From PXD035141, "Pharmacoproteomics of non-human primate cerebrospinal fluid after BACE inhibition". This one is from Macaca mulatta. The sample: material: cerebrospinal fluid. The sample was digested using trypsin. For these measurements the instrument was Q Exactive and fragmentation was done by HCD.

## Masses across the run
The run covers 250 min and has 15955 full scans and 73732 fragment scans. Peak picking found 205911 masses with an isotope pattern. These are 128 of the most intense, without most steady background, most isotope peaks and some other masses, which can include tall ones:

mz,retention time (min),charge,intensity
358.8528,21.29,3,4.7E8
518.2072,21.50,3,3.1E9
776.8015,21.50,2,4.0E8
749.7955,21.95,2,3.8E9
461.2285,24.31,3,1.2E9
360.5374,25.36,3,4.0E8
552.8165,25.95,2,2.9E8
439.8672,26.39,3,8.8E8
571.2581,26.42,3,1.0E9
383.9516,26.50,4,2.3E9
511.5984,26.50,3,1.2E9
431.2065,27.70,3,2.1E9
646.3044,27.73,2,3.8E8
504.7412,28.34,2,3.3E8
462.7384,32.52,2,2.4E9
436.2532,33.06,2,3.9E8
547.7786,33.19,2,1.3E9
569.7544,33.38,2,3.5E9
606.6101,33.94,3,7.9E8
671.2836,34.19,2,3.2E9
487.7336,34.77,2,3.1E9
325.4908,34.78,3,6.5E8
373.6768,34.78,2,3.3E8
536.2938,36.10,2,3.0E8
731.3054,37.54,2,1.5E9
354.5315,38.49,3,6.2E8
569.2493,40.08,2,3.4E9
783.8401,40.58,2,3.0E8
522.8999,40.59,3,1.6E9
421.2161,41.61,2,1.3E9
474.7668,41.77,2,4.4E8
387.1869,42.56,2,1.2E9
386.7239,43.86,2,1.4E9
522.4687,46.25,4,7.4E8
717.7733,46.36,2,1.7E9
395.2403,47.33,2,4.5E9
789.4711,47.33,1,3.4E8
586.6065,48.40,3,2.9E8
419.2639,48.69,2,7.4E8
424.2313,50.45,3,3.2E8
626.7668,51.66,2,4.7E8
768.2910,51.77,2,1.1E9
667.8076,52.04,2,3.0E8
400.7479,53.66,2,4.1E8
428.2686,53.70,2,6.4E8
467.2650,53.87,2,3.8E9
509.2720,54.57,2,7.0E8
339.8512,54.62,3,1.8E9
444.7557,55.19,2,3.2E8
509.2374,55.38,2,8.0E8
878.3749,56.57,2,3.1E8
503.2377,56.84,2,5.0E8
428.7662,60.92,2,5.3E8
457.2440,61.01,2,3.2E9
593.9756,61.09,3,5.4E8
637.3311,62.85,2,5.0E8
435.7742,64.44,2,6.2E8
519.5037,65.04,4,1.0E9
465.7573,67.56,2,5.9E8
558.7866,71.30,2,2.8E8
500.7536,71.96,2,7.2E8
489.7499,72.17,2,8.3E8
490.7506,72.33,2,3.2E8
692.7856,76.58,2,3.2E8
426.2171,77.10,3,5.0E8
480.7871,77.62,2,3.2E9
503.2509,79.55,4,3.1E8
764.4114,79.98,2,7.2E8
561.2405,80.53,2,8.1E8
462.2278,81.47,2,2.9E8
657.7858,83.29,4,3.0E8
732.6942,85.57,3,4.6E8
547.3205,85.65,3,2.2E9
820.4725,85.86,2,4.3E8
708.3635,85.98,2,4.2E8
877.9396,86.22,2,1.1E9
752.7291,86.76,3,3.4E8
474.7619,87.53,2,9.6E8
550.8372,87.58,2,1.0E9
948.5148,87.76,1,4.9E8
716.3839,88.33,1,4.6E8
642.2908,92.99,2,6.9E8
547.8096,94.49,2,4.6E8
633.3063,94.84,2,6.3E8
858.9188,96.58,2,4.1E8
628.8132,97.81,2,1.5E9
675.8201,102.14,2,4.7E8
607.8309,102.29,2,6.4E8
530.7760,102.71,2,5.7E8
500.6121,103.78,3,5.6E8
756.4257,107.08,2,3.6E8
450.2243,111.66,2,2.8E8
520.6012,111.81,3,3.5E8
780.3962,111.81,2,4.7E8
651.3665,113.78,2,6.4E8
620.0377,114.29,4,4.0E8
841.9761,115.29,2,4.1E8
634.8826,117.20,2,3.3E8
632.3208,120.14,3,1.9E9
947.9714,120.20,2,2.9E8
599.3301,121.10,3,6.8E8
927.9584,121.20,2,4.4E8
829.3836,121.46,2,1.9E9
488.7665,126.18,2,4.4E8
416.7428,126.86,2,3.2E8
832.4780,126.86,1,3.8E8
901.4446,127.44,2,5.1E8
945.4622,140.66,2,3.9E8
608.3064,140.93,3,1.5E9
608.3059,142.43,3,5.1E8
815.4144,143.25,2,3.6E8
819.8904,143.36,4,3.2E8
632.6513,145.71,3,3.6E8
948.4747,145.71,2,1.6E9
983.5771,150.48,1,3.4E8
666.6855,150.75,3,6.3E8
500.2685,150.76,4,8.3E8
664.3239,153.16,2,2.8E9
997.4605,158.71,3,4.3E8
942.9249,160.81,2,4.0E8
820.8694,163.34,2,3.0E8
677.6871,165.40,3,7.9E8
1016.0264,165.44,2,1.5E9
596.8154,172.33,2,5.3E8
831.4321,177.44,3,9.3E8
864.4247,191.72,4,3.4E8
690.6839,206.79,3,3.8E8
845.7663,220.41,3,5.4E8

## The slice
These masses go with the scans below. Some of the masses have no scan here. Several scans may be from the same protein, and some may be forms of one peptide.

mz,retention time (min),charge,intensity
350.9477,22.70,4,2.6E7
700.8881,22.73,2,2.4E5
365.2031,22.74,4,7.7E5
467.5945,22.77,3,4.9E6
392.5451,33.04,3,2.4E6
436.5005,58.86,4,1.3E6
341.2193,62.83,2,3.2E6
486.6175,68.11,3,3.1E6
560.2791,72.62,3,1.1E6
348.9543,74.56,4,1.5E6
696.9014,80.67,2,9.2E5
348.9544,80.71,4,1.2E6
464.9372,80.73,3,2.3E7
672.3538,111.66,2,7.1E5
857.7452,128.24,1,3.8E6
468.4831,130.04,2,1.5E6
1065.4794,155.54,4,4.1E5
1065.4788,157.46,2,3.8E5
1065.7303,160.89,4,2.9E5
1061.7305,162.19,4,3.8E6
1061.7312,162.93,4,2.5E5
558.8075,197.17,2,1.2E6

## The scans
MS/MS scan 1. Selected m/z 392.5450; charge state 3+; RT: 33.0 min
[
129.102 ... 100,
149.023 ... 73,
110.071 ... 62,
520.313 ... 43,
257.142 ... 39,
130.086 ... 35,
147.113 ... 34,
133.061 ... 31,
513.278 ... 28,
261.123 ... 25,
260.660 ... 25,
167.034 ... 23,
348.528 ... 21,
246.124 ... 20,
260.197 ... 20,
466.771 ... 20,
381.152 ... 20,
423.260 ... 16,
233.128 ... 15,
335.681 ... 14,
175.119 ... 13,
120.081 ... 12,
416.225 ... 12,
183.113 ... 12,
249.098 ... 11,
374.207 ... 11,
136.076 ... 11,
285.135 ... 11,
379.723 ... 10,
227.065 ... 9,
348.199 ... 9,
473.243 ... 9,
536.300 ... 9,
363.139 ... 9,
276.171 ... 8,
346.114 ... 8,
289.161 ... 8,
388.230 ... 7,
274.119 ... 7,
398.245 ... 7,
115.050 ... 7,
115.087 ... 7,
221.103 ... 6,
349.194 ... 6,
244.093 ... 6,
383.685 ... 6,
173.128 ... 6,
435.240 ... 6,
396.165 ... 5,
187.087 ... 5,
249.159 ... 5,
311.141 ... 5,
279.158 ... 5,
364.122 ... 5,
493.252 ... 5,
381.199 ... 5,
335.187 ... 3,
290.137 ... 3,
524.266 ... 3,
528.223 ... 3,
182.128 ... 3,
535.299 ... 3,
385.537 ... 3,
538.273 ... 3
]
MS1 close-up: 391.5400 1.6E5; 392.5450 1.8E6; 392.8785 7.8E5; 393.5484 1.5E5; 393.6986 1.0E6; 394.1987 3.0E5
Best match: DQHFKPYLK
Reliability: 0.99
Also possible: none
Protein: Autotaxin (ENPP2, F7CJD6)
Peak labels:
110.071	imm(H)
120.081	imm(F)
129.102	y(1)-H2O
130.086	y(1)-NH3
136.076	imm(Y)
147.113	y(1)
227.065	b(2)-NH3
244.093	b(2)
260.197	y(2)
260.660	y(4)++
363.139	b(3)-H2O
364.122	b(3)-NH3
374.207	int. PYL
381.152	b(3)
398.245	y(6)++
423.260	y(3)
466.771	y(7)++
520.313	y(4)
528.223	b(4)

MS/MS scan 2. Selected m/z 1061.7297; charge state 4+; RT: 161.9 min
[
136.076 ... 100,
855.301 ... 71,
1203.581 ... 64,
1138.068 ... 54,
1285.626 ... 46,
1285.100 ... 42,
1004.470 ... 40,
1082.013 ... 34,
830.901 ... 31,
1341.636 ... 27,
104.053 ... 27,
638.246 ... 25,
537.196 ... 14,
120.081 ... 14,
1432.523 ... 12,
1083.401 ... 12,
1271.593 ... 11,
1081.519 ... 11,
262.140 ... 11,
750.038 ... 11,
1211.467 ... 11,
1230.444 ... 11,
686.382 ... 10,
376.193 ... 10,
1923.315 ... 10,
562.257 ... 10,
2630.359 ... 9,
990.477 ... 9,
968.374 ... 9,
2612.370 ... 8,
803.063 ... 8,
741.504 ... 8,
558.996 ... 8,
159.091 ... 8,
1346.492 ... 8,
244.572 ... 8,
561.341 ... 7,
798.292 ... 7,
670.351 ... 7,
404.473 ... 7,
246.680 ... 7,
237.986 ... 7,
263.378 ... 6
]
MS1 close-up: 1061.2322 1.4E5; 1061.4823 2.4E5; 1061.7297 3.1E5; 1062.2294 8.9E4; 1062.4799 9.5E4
Best match: TNTFRPTMPEEVTRPSYPGIMYLQSDFDLGC[Carbamidomethyl]TC[Carbamidomethyl]DDK as its M+2 isotope
Reliability: 0.90
Also possible: none
Protein: Autotaxin (ENPP2, F7CJD6)
Peak labels:
104.053	imm(M)
120.081	imm(F)
136.076	imm(Y)
262.140	y(2)
537.196	y(4)
638.246	y(5)
798.292	y(6)
830.901	b(14)++
855.301	y(7)
968.374	y(8)
1004.470	b(17)++
1081.519	b(19)++
1082.013	b(19)++ 13C
1083.401	y(9)
1138.068	b(20)++
1203.581	b(21)++
1285.100	b(22)++
1341.636	b(23)++
1432.523	y(12)

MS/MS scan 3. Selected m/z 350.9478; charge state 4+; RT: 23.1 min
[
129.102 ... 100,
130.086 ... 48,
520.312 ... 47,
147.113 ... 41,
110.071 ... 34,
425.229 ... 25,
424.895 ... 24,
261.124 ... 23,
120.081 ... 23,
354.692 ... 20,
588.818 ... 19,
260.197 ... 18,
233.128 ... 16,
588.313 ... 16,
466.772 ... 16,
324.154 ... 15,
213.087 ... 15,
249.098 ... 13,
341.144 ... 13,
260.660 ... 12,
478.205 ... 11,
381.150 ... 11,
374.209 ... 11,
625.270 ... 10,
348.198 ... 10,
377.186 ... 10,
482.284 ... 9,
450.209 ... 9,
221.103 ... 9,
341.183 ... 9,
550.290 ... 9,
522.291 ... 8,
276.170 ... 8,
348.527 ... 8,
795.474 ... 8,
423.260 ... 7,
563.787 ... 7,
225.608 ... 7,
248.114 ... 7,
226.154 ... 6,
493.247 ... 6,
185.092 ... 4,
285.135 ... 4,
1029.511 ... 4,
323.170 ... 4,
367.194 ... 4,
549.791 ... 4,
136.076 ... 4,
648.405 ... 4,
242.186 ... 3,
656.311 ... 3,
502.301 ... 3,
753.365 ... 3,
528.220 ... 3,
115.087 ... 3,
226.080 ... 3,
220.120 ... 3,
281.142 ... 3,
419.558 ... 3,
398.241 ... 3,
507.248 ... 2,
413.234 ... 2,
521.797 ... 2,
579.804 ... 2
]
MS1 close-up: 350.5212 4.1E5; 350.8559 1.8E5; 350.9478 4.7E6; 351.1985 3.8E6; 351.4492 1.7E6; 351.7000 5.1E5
Relative to scan 1, this peptide measures about 225.15 Da heavier. Shared peaks include that scan's y(1), y(2), y(3), y(4), y(4)++, y(6)++ and y(7)++. Moved by the same mass: scan 1's b(4) to 753.365 (b(6) here).
Best match: KPDQHFKPYLK
Reliability: 0.99
Also possible: none
Protein: Autotaxin (ENPP2, F7CJD6)
Peak labels:
110.071	imm(H)
120.081	imm(F)
129.102	y(1)-H2O
130.086	y(1)-NH3
136.076	imm(Y)
147.113	y(1)
185.092	int. PD-CO
213.087	int. PD
226.154	b(2)
233.128	int. PY-CO
242.186	y(2)-H2O
260.197	y(2)
260.660	y(4)++
261.124	int. PY
276.170	int. FK
285.135	int. HF
323.170	b(3)-H2O
324.154	b(3)-NH3
341.144	int. PDQ
341.183	b(3)
374.209	int. PYL
377.186	b(6)++
381.150	int. DQH
398.241	y(6)++
423.260	y(3)
424.895	y(10)+++
425.229	y(10)+++ 13C
466.772	y(7)++
478.205	int. PDQH
502.301	y(4)-H2O
520.312	y(4)
522.291	y(8)-NH3++
528.220	int. DQHF
579.804	y(9)-NH3++
588.313	y(9)++
588.818	y(9)++ 13C
625.270	int. PDQHF
648.405	y(5)
753.365	b(6)
795.474	y(6)

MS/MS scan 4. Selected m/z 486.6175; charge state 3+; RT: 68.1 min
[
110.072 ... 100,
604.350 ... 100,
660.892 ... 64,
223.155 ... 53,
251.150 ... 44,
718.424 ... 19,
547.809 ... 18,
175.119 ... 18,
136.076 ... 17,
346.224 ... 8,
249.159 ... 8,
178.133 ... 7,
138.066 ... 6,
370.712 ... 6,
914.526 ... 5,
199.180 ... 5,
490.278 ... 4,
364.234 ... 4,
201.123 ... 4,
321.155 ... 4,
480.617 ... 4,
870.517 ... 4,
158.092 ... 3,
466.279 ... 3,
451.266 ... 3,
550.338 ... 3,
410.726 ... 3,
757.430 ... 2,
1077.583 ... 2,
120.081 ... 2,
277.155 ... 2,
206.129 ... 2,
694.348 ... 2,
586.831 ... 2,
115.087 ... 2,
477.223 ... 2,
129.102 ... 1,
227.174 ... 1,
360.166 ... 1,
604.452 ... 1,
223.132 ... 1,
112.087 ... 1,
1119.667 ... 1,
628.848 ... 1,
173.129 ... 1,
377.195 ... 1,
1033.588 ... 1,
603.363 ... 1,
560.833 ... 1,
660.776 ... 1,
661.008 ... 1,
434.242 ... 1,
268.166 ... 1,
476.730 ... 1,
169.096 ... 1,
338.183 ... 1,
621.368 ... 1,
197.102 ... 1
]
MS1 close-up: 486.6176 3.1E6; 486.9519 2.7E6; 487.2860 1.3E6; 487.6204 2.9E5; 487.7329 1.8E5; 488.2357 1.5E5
Best match: HLLYGRPAVLYR
Reliability: 0.99
Also possible: none
Protein: Autotaxin (ENPP2, F7CJD6)
Peak labels:
110.072	imm(H)
112.087	imm(R-NH3)
136.076	imm(Y)
158.092	y(1)-NH3
169.096	int. PA
175.119	y(1)
199.180	int. LL-CO
223.155	a(2)
227.174	int. LL
249.159	int. LY-CO
251.150	b(2)
268.166	int. PAV
277.155	int. LY
321.155	y(2)-NH3
338.183	y(2)
346.224	b(3)-H2O
364.234	b(3)
370.712	b(6)++
377.195	int. YGR
410.726	b(7)-NH3++
434.242	y(3)-NH3
451.266	y(3)
466.279	y(8)++
480.617	prec-H2O+++
490.278	int. LYGR
547.809	y(9)++
550.338	y(4)
560.833	b(10)++
604.350	y(10)++
621.368	y(5)
660.892	y(11)++
718.424	y(6)
914.526	y(8)-NH3
1077.583	y(9)-NH3

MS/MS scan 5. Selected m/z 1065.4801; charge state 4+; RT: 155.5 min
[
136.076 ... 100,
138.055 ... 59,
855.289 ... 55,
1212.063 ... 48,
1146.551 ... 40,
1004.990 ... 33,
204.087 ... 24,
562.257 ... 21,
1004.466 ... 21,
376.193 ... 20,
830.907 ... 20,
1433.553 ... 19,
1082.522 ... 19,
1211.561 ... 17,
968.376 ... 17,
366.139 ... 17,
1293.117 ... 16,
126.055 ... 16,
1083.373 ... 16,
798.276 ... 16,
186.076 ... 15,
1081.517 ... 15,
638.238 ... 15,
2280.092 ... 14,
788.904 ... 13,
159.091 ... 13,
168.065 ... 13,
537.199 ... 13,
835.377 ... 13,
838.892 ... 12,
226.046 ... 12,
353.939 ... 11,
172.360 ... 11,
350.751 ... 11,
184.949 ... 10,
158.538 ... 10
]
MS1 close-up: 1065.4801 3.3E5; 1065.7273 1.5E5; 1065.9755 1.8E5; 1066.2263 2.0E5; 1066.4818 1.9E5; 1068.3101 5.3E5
Best match: TNTFRPTMPEEVTRPSYPGIM[Oxidation]YLQSDFDLGC[Carbamidomethyl]TC[Carbamidomethyl]DDK as its M+1 isotope
Reliability: 0.65
Also possible: TNTFRPTMPEEVTRPSYP[Oxidation]GIMYLQSDFDLGC[Carbamidomethyl]TC[Carbamidomethyl]DDK as its M+1 isotope (prob. 0.20); something unlisted (prob. 0.15)
Protein: Autotaxin (ENPP2, F7CJD6)
Peak labels, taking the likeliest candidate:
136.076	imm(Y)
537.199	y(4)
638.238	y(5)
798.276	y(6)
830.907	b(14)++
855.289	y(7)
968.376	y(8)
1004.466	b(17)++
1081.517	b(19)++
1211.561	b(21)++
1212.063	b(21)++ 13C
1293.117	b(22)++

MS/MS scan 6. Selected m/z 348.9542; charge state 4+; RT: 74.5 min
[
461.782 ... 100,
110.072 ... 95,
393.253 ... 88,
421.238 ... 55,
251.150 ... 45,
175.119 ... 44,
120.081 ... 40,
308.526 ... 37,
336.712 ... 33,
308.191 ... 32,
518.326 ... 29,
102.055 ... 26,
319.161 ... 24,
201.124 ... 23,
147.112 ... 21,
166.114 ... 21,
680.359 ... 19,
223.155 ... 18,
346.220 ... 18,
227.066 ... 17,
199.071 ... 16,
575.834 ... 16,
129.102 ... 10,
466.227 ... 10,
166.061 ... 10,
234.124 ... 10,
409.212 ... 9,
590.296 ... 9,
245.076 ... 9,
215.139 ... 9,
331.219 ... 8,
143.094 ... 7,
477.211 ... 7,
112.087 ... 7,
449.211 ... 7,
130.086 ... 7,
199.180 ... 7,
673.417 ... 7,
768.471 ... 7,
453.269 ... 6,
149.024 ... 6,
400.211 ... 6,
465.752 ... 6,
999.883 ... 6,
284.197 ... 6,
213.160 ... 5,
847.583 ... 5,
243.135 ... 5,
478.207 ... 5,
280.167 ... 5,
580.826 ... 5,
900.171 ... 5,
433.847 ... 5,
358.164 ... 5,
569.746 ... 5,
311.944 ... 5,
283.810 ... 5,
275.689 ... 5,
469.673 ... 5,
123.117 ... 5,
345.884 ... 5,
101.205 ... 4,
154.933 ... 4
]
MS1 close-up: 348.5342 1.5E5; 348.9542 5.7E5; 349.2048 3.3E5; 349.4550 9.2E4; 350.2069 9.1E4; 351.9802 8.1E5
Best match: IEDIHLLVERR
Reliability: 0.99
Also possible: none
Protein: Autotaxin (ENPP2, F7CJD6)
Peak labels:
102.055	imm(E)
110.072	imm(H)
112.087	imm(R-NH3)
166.114	y(2)++
175.119	y(1)
213.160	int. LV
215.139	a(2)
223.155	int. IH-CO
227.066	int. ED-H2O
243.135	b(2)
245.076	int. ED
251.150	int. IH
280.167	y(4)++
308.191	y(7)+++
308.526	y(7)+++ 13C
331.219	y(2)
336.712	y(5)++
345.884	y(8)+++
358.164	b(3)
393.253	y(6)++
453.269	y(7)-NH3++
461.782	y(7)++
518.326	y(8)++
575.834	y(9)++
590.296	b(5)-H2O
768.471	y(6)-NH3

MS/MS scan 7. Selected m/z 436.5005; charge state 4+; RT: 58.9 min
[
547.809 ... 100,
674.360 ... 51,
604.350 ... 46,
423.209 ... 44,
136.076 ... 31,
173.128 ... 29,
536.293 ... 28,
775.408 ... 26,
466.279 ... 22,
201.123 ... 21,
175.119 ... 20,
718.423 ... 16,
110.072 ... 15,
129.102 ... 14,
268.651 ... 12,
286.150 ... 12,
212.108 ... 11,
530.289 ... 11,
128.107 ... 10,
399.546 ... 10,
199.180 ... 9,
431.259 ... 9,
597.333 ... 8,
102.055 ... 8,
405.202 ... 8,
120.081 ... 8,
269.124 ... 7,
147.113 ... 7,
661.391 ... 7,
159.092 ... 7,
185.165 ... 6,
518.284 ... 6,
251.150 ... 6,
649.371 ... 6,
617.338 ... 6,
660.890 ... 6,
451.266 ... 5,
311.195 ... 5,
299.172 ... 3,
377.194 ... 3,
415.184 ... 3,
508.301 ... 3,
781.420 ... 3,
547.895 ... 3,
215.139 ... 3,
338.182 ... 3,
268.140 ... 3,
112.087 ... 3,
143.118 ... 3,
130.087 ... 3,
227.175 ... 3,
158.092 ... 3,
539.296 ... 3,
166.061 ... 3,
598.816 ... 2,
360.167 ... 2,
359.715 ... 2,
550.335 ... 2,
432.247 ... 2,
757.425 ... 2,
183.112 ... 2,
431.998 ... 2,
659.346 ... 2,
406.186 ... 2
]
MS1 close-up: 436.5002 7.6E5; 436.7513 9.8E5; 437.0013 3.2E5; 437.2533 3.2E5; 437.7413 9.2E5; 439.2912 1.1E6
Relative to scan 4, the neutral mass is about 285.14 Da heavier. Shared peaks include that scan's y(2), y(3), y(4), y(6), y(8)++, y(9)++, y(10)++ and y(11)++. Shifted by that mass: that scan's b(2) to 536.293 (b(4) here), b(3) to 649.371 (b(5) here).
Best match: ERHLLYGRPAVLYR
Reliability: 0.99
Also possible: none
Protein: Autotaxin (ENPP2, F7CJD6)
Peak labels:
102.055	a(1)
110.072	imm(H)
112.087	imm(R-NH3)
136.076	imm(Y)
158.092	y(1)-NH3
175.119	y(1)
199.180	int. LL-CO
212.108	b(3)++
227.175	int. LL
251.150	int. HL
268.140	b(2)-H2O
268.651	b(4)++
269.124	b(2)-NH3
286.150	b(2)
338.182	y(2)
359.715	y(6)++
377.194	int. YGR
405.202	b(3)-H2O
406.186	b(3)-NH3
423.209	b(3)
431.998	prec-H2O++++
432.247	prec-NH3++++
451.266	y(3)
466.279	y(8)++
508.301	a(4)
518.284	b(4)-H2O
536.293	b(4)
539.296	y(9)-NH3++
547.809	y(9)++
550.335	y(4)
597.333	b(10)++
604.350	y(10)++
649.371	b(5)
660.890	y(11)++
661.391	y(11)++ 13C
718.423	y(6)

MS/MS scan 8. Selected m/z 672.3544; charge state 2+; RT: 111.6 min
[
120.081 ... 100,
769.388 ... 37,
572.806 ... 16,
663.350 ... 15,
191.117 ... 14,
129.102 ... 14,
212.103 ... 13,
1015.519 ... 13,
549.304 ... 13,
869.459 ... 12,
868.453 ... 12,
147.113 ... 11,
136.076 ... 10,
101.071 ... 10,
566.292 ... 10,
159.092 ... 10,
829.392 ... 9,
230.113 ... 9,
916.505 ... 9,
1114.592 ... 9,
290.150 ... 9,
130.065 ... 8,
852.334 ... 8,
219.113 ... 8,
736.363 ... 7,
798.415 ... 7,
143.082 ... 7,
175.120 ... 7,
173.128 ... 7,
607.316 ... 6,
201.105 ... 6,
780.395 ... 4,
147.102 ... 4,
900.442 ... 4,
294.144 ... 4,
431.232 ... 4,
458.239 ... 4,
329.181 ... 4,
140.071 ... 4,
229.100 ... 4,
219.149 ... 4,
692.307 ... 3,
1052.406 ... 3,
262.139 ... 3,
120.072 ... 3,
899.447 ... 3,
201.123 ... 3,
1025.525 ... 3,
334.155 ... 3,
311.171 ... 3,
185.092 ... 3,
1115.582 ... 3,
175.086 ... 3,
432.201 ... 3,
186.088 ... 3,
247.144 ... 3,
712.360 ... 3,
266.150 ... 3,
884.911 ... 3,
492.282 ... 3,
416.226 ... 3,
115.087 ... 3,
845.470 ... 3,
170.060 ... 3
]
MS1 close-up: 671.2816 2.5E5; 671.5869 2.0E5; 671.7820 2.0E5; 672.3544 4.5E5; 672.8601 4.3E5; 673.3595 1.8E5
Best match: QTVFVGYGPTFK
Reliability: 0.99
Also possible: none
Protein: Autotaxin (ENPP2, F7CJD6)
Peak labels:
101.071	a(1)
120.081	imm(F)
129.102	y(1)-H2O
136.076	imm(Y)
147.113	y(1)
173.128	int. TV-CO
201.123	int. TV
212.103	b(2)-H2O
219.149	int. VF-CO
230.113	b(2)
247.144	int. VF
311.171	b(3)-H2O
329.181	b(3)
458.239	b(4)-H2O
492.282	y(4)
549.304	y(5)
663.350	prec-H2O++
712.360	y(6)
769.388	y(7)
868.453	y(8)
869.459	y(8) 13C
1015.519	y(9)
1114.592	y(10)

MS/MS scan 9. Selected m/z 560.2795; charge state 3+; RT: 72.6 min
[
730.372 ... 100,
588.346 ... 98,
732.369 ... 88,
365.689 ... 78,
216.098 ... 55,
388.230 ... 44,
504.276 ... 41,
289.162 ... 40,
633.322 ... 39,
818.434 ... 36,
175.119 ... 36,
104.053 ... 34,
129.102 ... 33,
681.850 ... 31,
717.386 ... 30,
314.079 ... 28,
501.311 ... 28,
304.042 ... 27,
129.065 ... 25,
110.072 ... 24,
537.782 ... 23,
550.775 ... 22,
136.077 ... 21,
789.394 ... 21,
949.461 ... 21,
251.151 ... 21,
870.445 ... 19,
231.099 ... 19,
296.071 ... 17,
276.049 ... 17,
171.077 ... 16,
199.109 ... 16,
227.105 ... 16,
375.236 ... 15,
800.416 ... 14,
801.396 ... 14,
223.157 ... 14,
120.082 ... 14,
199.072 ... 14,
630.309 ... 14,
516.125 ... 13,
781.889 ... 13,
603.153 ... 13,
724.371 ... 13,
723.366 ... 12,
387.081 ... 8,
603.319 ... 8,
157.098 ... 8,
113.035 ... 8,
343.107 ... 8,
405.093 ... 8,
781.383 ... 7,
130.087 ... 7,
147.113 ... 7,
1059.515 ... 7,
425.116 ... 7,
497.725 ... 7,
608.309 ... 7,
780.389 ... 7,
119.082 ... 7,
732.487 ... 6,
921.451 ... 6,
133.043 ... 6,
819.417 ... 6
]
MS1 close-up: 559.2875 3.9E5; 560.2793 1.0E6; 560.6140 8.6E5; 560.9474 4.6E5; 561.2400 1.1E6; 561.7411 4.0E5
Best match: TNTFRPTMPEEVTR
Reliability: 0.99
Also possible: none
Protein: Autotaxin (ENPP2, F7CJD6)
Peak labels:
104.053	imm(M)
120.082	imm(F)
175.119	y(1)
199.072	b(2)-NH3
199.109	int. PT
216.098	b(2)
227.105	int. PE
365.689	y(6)++
375.236	y(3)
504.276	y(4)
608.309	y(10)++
633.322	y(5)
681.850	y(11)++
723.366	y(12)-H2O++
730.372	y(6)
732.369	y(12)++
780.389	y(13)-H2O++
789.394	y(13)++
800.416	b(7)-H2O
801.396	b(7)-NH3
949.461	b(8)
1059.515	y(9)

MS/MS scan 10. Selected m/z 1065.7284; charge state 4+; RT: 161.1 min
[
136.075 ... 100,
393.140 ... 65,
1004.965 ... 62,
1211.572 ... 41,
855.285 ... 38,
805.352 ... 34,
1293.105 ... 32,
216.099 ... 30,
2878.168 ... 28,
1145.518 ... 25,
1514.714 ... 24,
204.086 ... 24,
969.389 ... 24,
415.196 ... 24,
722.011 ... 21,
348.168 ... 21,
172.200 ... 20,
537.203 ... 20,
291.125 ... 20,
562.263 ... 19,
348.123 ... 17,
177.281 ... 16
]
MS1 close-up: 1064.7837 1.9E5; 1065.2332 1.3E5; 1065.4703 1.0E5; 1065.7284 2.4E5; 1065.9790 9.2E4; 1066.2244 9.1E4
Best match: TNTFRPTMPEEVTRPSYP[Oxidation]GIMYLQSDFDLGC[Carbamidomethyl]TC[Carbamidomethyl]DDK as its M+2 isotope
Reliability: 0.25
Also possible: TNTFRPTM[Oxidation]PEEVTRPSYPGIMYLQSDFDLGC[Carbamidomethyl]TC[Carbamidomethyl]DDK as its M+2 isotope (prob. 0.20); TNTFRPTMPEEVTRPSYPGIM[Oxidation]YLQSDFDLGC[Carbamidomethyl]TC[Carbamidomethyl]DDK as its M+2 isotope (prob. 0.10); something unlisted (prob. 0.45)
Protein: Autotaxin (ENPP2, F7CJD6), if the peptide is right
Peak labels, taking the likeliest candidate:
136.075	imm(Y)
216.099	b(2)
537.203	y(4)
855.285	y(7)
1211.572	b(21)++
1293.105	b(22)++
1514.714	b(26)++

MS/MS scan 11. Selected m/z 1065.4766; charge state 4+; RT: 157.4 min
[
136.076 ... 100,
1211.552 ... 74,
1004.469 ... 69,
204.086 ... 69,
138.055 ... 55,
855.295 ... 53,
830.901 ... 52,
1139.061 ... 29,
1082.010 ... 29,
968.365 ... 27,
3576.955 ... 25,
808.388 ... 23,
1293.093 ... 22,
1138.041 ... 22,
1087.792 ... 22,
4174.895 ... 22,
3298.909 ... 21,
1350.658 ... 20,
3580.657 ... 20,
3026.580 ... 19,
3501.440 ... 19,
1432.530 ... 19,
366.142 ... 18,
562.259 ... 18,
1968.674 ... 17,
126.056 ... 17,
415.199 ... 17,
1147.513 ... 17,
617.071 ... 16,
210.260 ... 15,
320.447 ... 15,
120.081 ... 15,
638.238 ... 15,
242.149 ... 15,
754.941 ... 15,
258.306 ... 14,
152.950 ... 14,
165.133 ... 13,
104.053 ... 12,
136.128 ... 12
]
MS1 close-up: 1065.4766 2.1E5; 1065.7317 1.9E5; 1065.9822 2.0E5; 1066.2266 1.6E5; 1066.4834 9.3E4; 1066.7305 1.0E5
Best match: TNTFRPTMPEEVTRPSYPGIM[Oxidation]YLQSDFDLGC[Carbamidomethyl]TC[Carbamidomethyl]DDK as its M+1 isotope
Reliability: 0.70
Also possible: TNTFRPTMPEEVTRPSYP[Oxidation]GIMYLQSDFDLGC[Carbamidomethyl]TC[Carbamidomethyl]DDK as its M+1 isotope (prob. 0.15); something unlisted (prob. 0.15)
Protein: Autotaxin (ENPP2, F7CJD6)
Peak labels, taking the likeliest candidate:
104.053	imm(M)
120.081	imm(F)
136.076	imm(Y)
415.199	int. PGIM[Oxidation]
638.238	y(5)
830.901	b(14)++
855.295	y(7)
968.365	y(8)
1004.469	b(17)++
1138.041	b(20)++
1147.513	y(29)+++
1211.552	b(21)++
1293.093	b(22)++
1432.530	y(12)

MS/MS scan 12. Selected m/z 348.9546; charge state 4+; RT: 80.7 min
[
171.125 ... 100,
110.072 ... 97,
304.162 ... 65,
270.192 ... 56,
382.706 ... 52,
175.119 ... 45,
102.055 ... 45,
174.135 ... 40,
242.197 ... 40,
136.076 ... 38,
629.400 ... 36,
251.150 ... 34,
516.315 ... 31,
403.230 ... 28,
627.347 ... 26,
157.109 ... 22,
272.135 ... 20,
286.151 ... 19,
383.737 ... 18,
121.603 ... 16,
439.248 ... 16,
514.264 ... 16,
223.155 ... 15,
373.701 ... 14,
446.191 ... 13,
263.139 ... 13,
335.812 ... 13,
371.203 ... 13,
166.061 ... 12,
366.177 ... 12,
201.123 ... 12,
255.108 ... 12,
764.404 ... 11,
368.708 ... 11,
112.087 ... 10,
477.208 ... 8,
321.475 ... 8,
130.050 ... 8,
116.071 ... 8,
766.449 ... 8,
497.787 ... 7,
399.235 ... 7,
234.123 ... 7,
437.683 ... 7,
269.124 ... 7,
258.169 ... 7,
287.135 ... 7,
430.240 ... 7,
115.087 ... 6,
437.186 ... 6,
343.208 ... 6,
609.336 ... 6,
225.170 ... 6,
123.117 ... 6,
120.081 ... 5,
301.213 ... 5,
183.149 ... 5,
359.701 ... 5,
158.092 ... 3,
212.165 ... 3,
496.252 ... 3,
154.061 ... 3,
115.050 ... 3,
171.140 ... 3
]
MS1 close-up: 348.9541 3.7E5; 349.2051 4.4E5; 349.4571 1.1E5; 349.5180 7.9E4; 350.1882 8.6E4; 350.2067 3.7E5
Best match: RIEDIHLLVER
Reliability: 0.99
Also possible: none
Protein: Autotaxin (ENPP2, F7CJD6)
Peak labels:
102.055	imm(E)
110.072	imm(H)
112.087	imm(R-NH3)
157.109	y(1)-H2O
158.092	y(1)-NH3
175.119	y(1)
223.155	int. IH-CO
242.197	a(2)
251.150	int. IH
270.192	b(2)
286.151	y(2)-H2O
287.135	y(2)-NH3
304.162	y(2)
366.177	int. DIH
373.701	b(6)-H2O++
382.706	b(6)++
383.737	y(6)++
399.235	b(3)
403.230	y(3)
430.240	b(7)-H2O++
439.248	b(7)++
496.252	b(4)-H2O
497.787	y(8)++
514.264	b(4)
516.315	y(4)
609.336	b(5)-H2O
627.347	b(5)
629.400	y(5)
764.404	b(6)

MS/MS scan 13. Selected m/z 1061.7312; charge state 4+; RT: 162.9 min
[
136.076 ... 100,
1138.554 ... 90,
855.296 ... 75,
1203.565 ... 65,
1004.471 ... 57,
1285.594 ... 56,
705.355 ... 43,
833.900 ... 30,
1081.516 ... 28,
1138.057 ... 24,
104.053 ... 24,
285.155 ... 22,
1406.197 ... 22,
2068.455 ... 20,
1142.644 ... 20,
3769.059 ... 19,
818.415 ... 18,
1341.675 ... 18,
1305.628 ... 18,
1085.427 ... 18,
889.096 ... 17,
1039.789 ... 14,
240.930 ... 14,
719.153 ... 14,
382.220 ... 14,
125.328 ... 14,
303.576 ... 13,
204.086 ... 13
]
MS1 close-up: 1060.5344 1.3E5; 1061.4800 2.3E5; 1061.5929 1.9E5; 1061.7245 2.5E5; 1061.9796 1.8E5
Best match: TNTFRPTMPEEVTRPSYPGIMYLQSDFDLGC[Carbamidomethyl]TC[Carbamidomethyl]DDK as its M+2 isotope
Reliability: 0.60
Also possible: something unlisted (prob. 0.40)
Protein: Autotaxin (ENPP2, F7CJD6), if the peptide is right
Peak labels:
104.053	imm(M)
136.076	imm(Y)
818.415	b(7)
855.296	y(7)
1004.471	b(17)++
1081.516	b(19)++
1138.057	b(20)++
1138.554	b(20)++ 13C
1203.565	b(21)++
1341.675	b(23)++

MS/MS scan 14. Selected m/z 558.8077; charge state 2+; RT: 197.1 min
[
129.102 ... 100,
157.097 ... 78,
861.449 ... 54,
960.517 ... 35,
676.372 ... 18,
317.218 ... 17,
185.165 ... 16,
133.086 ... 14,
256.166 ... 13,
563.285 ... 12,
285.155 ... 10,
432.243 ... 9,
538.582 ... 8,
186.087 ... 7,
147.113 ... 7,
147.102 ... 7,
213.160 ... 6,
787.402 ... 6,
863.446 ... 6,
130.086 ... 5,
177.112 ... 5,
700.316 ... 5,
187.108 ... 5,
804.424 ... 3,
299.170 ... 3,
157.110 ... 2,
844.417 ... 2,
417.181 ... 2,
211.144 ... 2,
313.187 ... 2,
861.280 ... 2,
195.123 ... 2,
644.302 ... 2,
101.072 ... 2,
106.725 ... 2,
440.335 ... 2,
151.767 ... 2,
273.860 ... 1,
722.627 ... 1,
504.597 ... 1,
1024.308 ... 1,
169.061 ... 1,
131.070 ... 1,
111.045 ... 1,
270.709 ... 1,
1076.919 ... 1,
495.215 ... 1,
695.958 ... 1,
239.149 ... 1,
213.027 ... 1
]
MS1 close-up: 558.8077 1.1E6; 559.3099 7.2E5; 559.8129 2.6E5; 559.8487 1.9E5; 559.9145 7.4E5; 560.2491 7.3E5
Best match: [Carbamyl]-IVGQLMDGLK
Reliability: 0.85
Also possible: something unlisted (prob. 0.15)
Protein: Autotaxin (ENPP2, F7CJD6)
Peak labels:
101.072	imm(Q)
129.102	a(1)
130.086	y(1)-NH3
147.113	y(1)
157.097	b(1)
186.087	int. GQ
256.166	b(2)
285.155	int. VGQ
299.170	int. GQL
313.187	b(3)
317.218	y(3)
417.181	int. LMDG
432.243	y(4)
563.285	y(5)
676.372	y(6)
787.402	y(7)-NH3
804.424	y(7)
844.417	y(8)-NH3
861.449	y(8)
960.517	y(9)

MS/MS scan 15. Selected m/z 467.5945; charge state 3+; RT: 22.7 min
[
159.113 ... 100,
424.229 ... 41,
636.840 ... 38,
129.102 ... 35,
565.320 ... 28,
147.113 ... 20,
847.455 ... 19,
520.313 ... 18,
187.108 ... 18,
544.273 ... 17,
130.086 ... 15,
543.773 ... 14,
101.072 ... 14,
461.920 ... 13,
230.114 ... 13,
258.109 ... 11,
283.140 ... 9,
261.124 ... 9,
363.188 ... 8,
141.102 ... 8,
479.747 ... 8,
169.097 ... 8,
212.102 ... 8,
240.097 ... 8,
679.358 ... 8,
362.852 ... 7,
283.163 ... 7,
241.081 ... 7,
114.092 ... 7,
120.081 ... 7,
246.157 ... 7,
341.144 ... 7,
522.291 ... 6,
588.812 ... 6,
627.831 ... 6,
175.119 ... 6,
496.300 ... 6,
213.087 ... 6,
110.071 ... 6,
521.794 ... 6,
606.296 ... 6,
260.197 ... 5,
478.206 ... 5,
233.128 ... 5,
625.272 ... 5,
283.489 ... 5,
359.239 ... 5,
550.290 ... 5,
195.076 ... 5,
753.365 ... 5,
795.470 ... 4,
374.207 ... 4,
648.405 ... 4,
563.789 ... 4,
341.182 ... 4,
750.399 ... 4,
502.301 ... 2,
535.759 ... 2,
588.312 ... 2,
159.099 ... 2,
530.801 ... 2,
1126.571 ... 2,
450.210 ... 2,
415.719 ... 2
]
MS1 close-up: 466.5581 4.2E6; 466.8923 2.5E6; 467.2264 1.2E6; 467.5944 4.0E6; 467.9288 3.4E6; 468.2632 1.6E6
The same neutral mass as scan 3, in a different charge state and at about the same time. Recurring here: scan 3's b(3), b(6), y(1), y(2), y(4), y(5), y(6) and y(9)++.
Best match: KPDQHFKPYLK
Reliability: 0.99
Also possible: none
Protein: Autotaxin (ENPP2, F7CJD6)
Peak labels:
101.072	imm(Q)
110.071	imm(H)
120.081	imm(F)
129.102	y(1)-H2O
130.086	y(1)-NH3
147.113	y(1)
260.197	y(2)
341.144	int. PDQ
341.182	b(3)
374.207	int. PYL
461.920	prec-NH3+++
478.206	int. PDQH
502.301	y(4)-H2O
520.313	y(4)
522.291	y(8)-NH3++
530.801	y(8)++
588.312	y(9)++
606.296	b(5)
625.272	int. PDQHF
627.831	b(10)++
636.840	y(10)++
648.405	y(5)
753.365	b(6)
795.470	y(6)

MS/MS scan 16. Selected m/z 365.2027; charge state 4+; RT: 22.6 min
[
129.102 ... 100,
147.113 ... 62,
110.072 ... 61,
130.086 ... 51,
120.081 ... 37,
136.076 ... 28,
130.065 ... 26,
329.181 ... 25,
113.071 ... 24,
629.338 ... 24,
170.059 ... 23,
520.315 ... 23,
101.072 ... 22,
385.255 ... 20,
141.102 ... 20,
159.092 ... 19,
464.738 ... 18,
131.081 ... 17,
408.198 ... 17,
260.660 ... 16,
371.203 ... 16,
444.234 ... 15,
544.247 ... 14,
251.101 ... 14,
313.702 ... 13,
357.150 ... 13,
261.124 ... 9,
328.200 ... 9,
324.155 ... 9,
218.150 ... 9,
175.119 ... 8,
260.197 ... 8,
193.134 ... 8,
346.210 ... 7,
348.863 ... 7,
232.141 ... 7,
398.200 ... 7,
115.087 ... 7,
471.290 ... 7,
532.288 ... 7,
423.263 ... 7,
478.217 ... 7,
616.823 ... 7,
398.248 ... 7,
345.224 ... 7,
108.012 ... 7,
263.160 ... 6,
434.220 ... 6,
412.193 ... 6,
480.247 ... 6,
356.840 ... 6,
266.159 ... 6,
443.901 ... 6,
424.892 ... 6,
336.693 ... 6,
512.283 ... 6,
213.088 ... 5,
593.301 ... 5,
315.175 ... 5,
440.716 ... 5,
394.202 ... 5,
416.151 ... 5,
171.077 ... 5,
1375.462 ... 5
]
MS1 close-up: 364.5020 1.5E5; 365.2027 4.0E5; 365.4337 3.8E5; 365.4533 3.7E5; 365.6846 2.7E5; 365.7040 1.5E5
Best match: KPDQHFK[Carbamidomethyl]PYLK
Reliability: 0.30
Also possible: KPDQH[Carbamidomethyl]FKPYLK (prob. 0.25); K[Carbamidomethyl]PDQHFKPYLK (prob. 0.15); KPD[Carbamidomethyl]QHFKPYLK (prob. 0.05); something unlisted (prob. 0.25)
Protein: Autotaxin (ENPP2, F7CJD6), if the peptide is right
Peak labels, taking the likeliest candidate:
101.072	imm(Q)
110.072	imm(H)
120.081	imm(F)
129.102	y(1)-H2O
130.086	y(1)-NH3
136.076	imm(Y)
147.113	y(1)
260.197	y(2)
260.660	y(4)++
324.155	b(3)-NH3
423.263	y(3)
443.901	y(10)+++
520.315	y(4)
616.823	y(9)++

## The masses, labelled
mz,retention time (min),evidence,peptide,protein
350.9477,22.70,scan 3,KPDQHFKPYLK,ENPP2
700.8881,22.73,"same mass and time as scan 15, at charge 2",KPDQHFKPYLK,ENPP2
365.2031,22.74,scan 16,KPDQHFK[Carbamidomethyl]PYLK (only a guess),"ENPP2, if the peptide is right"
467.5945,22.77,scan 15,KPDQHFKPYLK,ENPP2
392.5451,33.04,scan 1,DQHFKPYLK,ENPP2
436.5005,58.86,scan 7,ERHLLYGRPAVLYR,ENPP2
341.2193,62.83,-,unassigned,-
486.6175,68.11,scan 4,HLLYGRPAVLYR,ENPP2
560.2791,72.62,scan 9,TNTFRPTMPEEVTR,ENPP2
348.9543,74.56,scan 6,IEDIHLLVERR,ENPP2
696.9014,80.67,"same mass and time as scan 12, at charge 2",RIEDIHLLVER,ENPP2
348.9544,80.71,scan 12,RIEDIHLLVER,ENPP2
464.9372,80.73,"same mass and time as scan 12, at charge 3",RIEDIHLLVER,ENPP2
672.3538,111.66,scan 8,QTVFVGYGPTFK,ENPP2
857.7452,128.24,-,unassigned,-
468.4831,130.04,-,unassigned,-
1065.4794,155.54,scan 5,TNTFRPTMPEEVTRPSYPGIM[Oxidation]YLQSDFDLGC[Carbamidomethyl]TC[Carbamidomethyl]DDK as its M+1 isotope (site uncertain),ENPP2
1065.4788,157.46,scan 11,TNTFRPTMPEEVTRPSYPGIM[Oxidation]YLQSDFDLGC[Carbamidomethyl]TC[Carbamidomethyl]DDK as its M+1 isotope (site uncertain),ENPP2
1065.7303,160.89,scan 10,TNTFRPTMPEEVTRPSYP[Oxidation]GIMYLQSDFDLGC[Carbamidomethyl]TC[Carbamidomethyl]DDK as its M+2 isotope (only a guess),"ENPP2, if the peptide is right"
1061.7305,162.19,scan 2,TNTFRPTMPEEVTRPSYPGIMYLQSDFDLGC[Carbamidomethyl]TC[Carbamidomethyl]DDK as its M+2 isotope,ENPP2
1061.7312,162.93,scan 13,TNTFRPTMPEEVTRPSYPGIMYLQSDFDLGC[Carbamidomethyl]TC[Carbamidomethyl]DDK as its M+2 isotope (uncertain),"ENPP2, if the peptide is right"
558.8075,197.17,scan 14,[Carbamyl]-IVGQLMDGLK,ENPP2

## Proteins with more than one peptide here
- Scans 1, 2, 3, 4, 5, 6, 7, 8, 9, 11, 12, 14 and 15: 10 peptides of Autotaxin (ENPP2, F7CJD6). These scans cover residues 331-340, 412-422, 436-447, 481-492, 533-568 and 615-628 of its 884 residues. Scans 10, 13 and 16 may belong here too.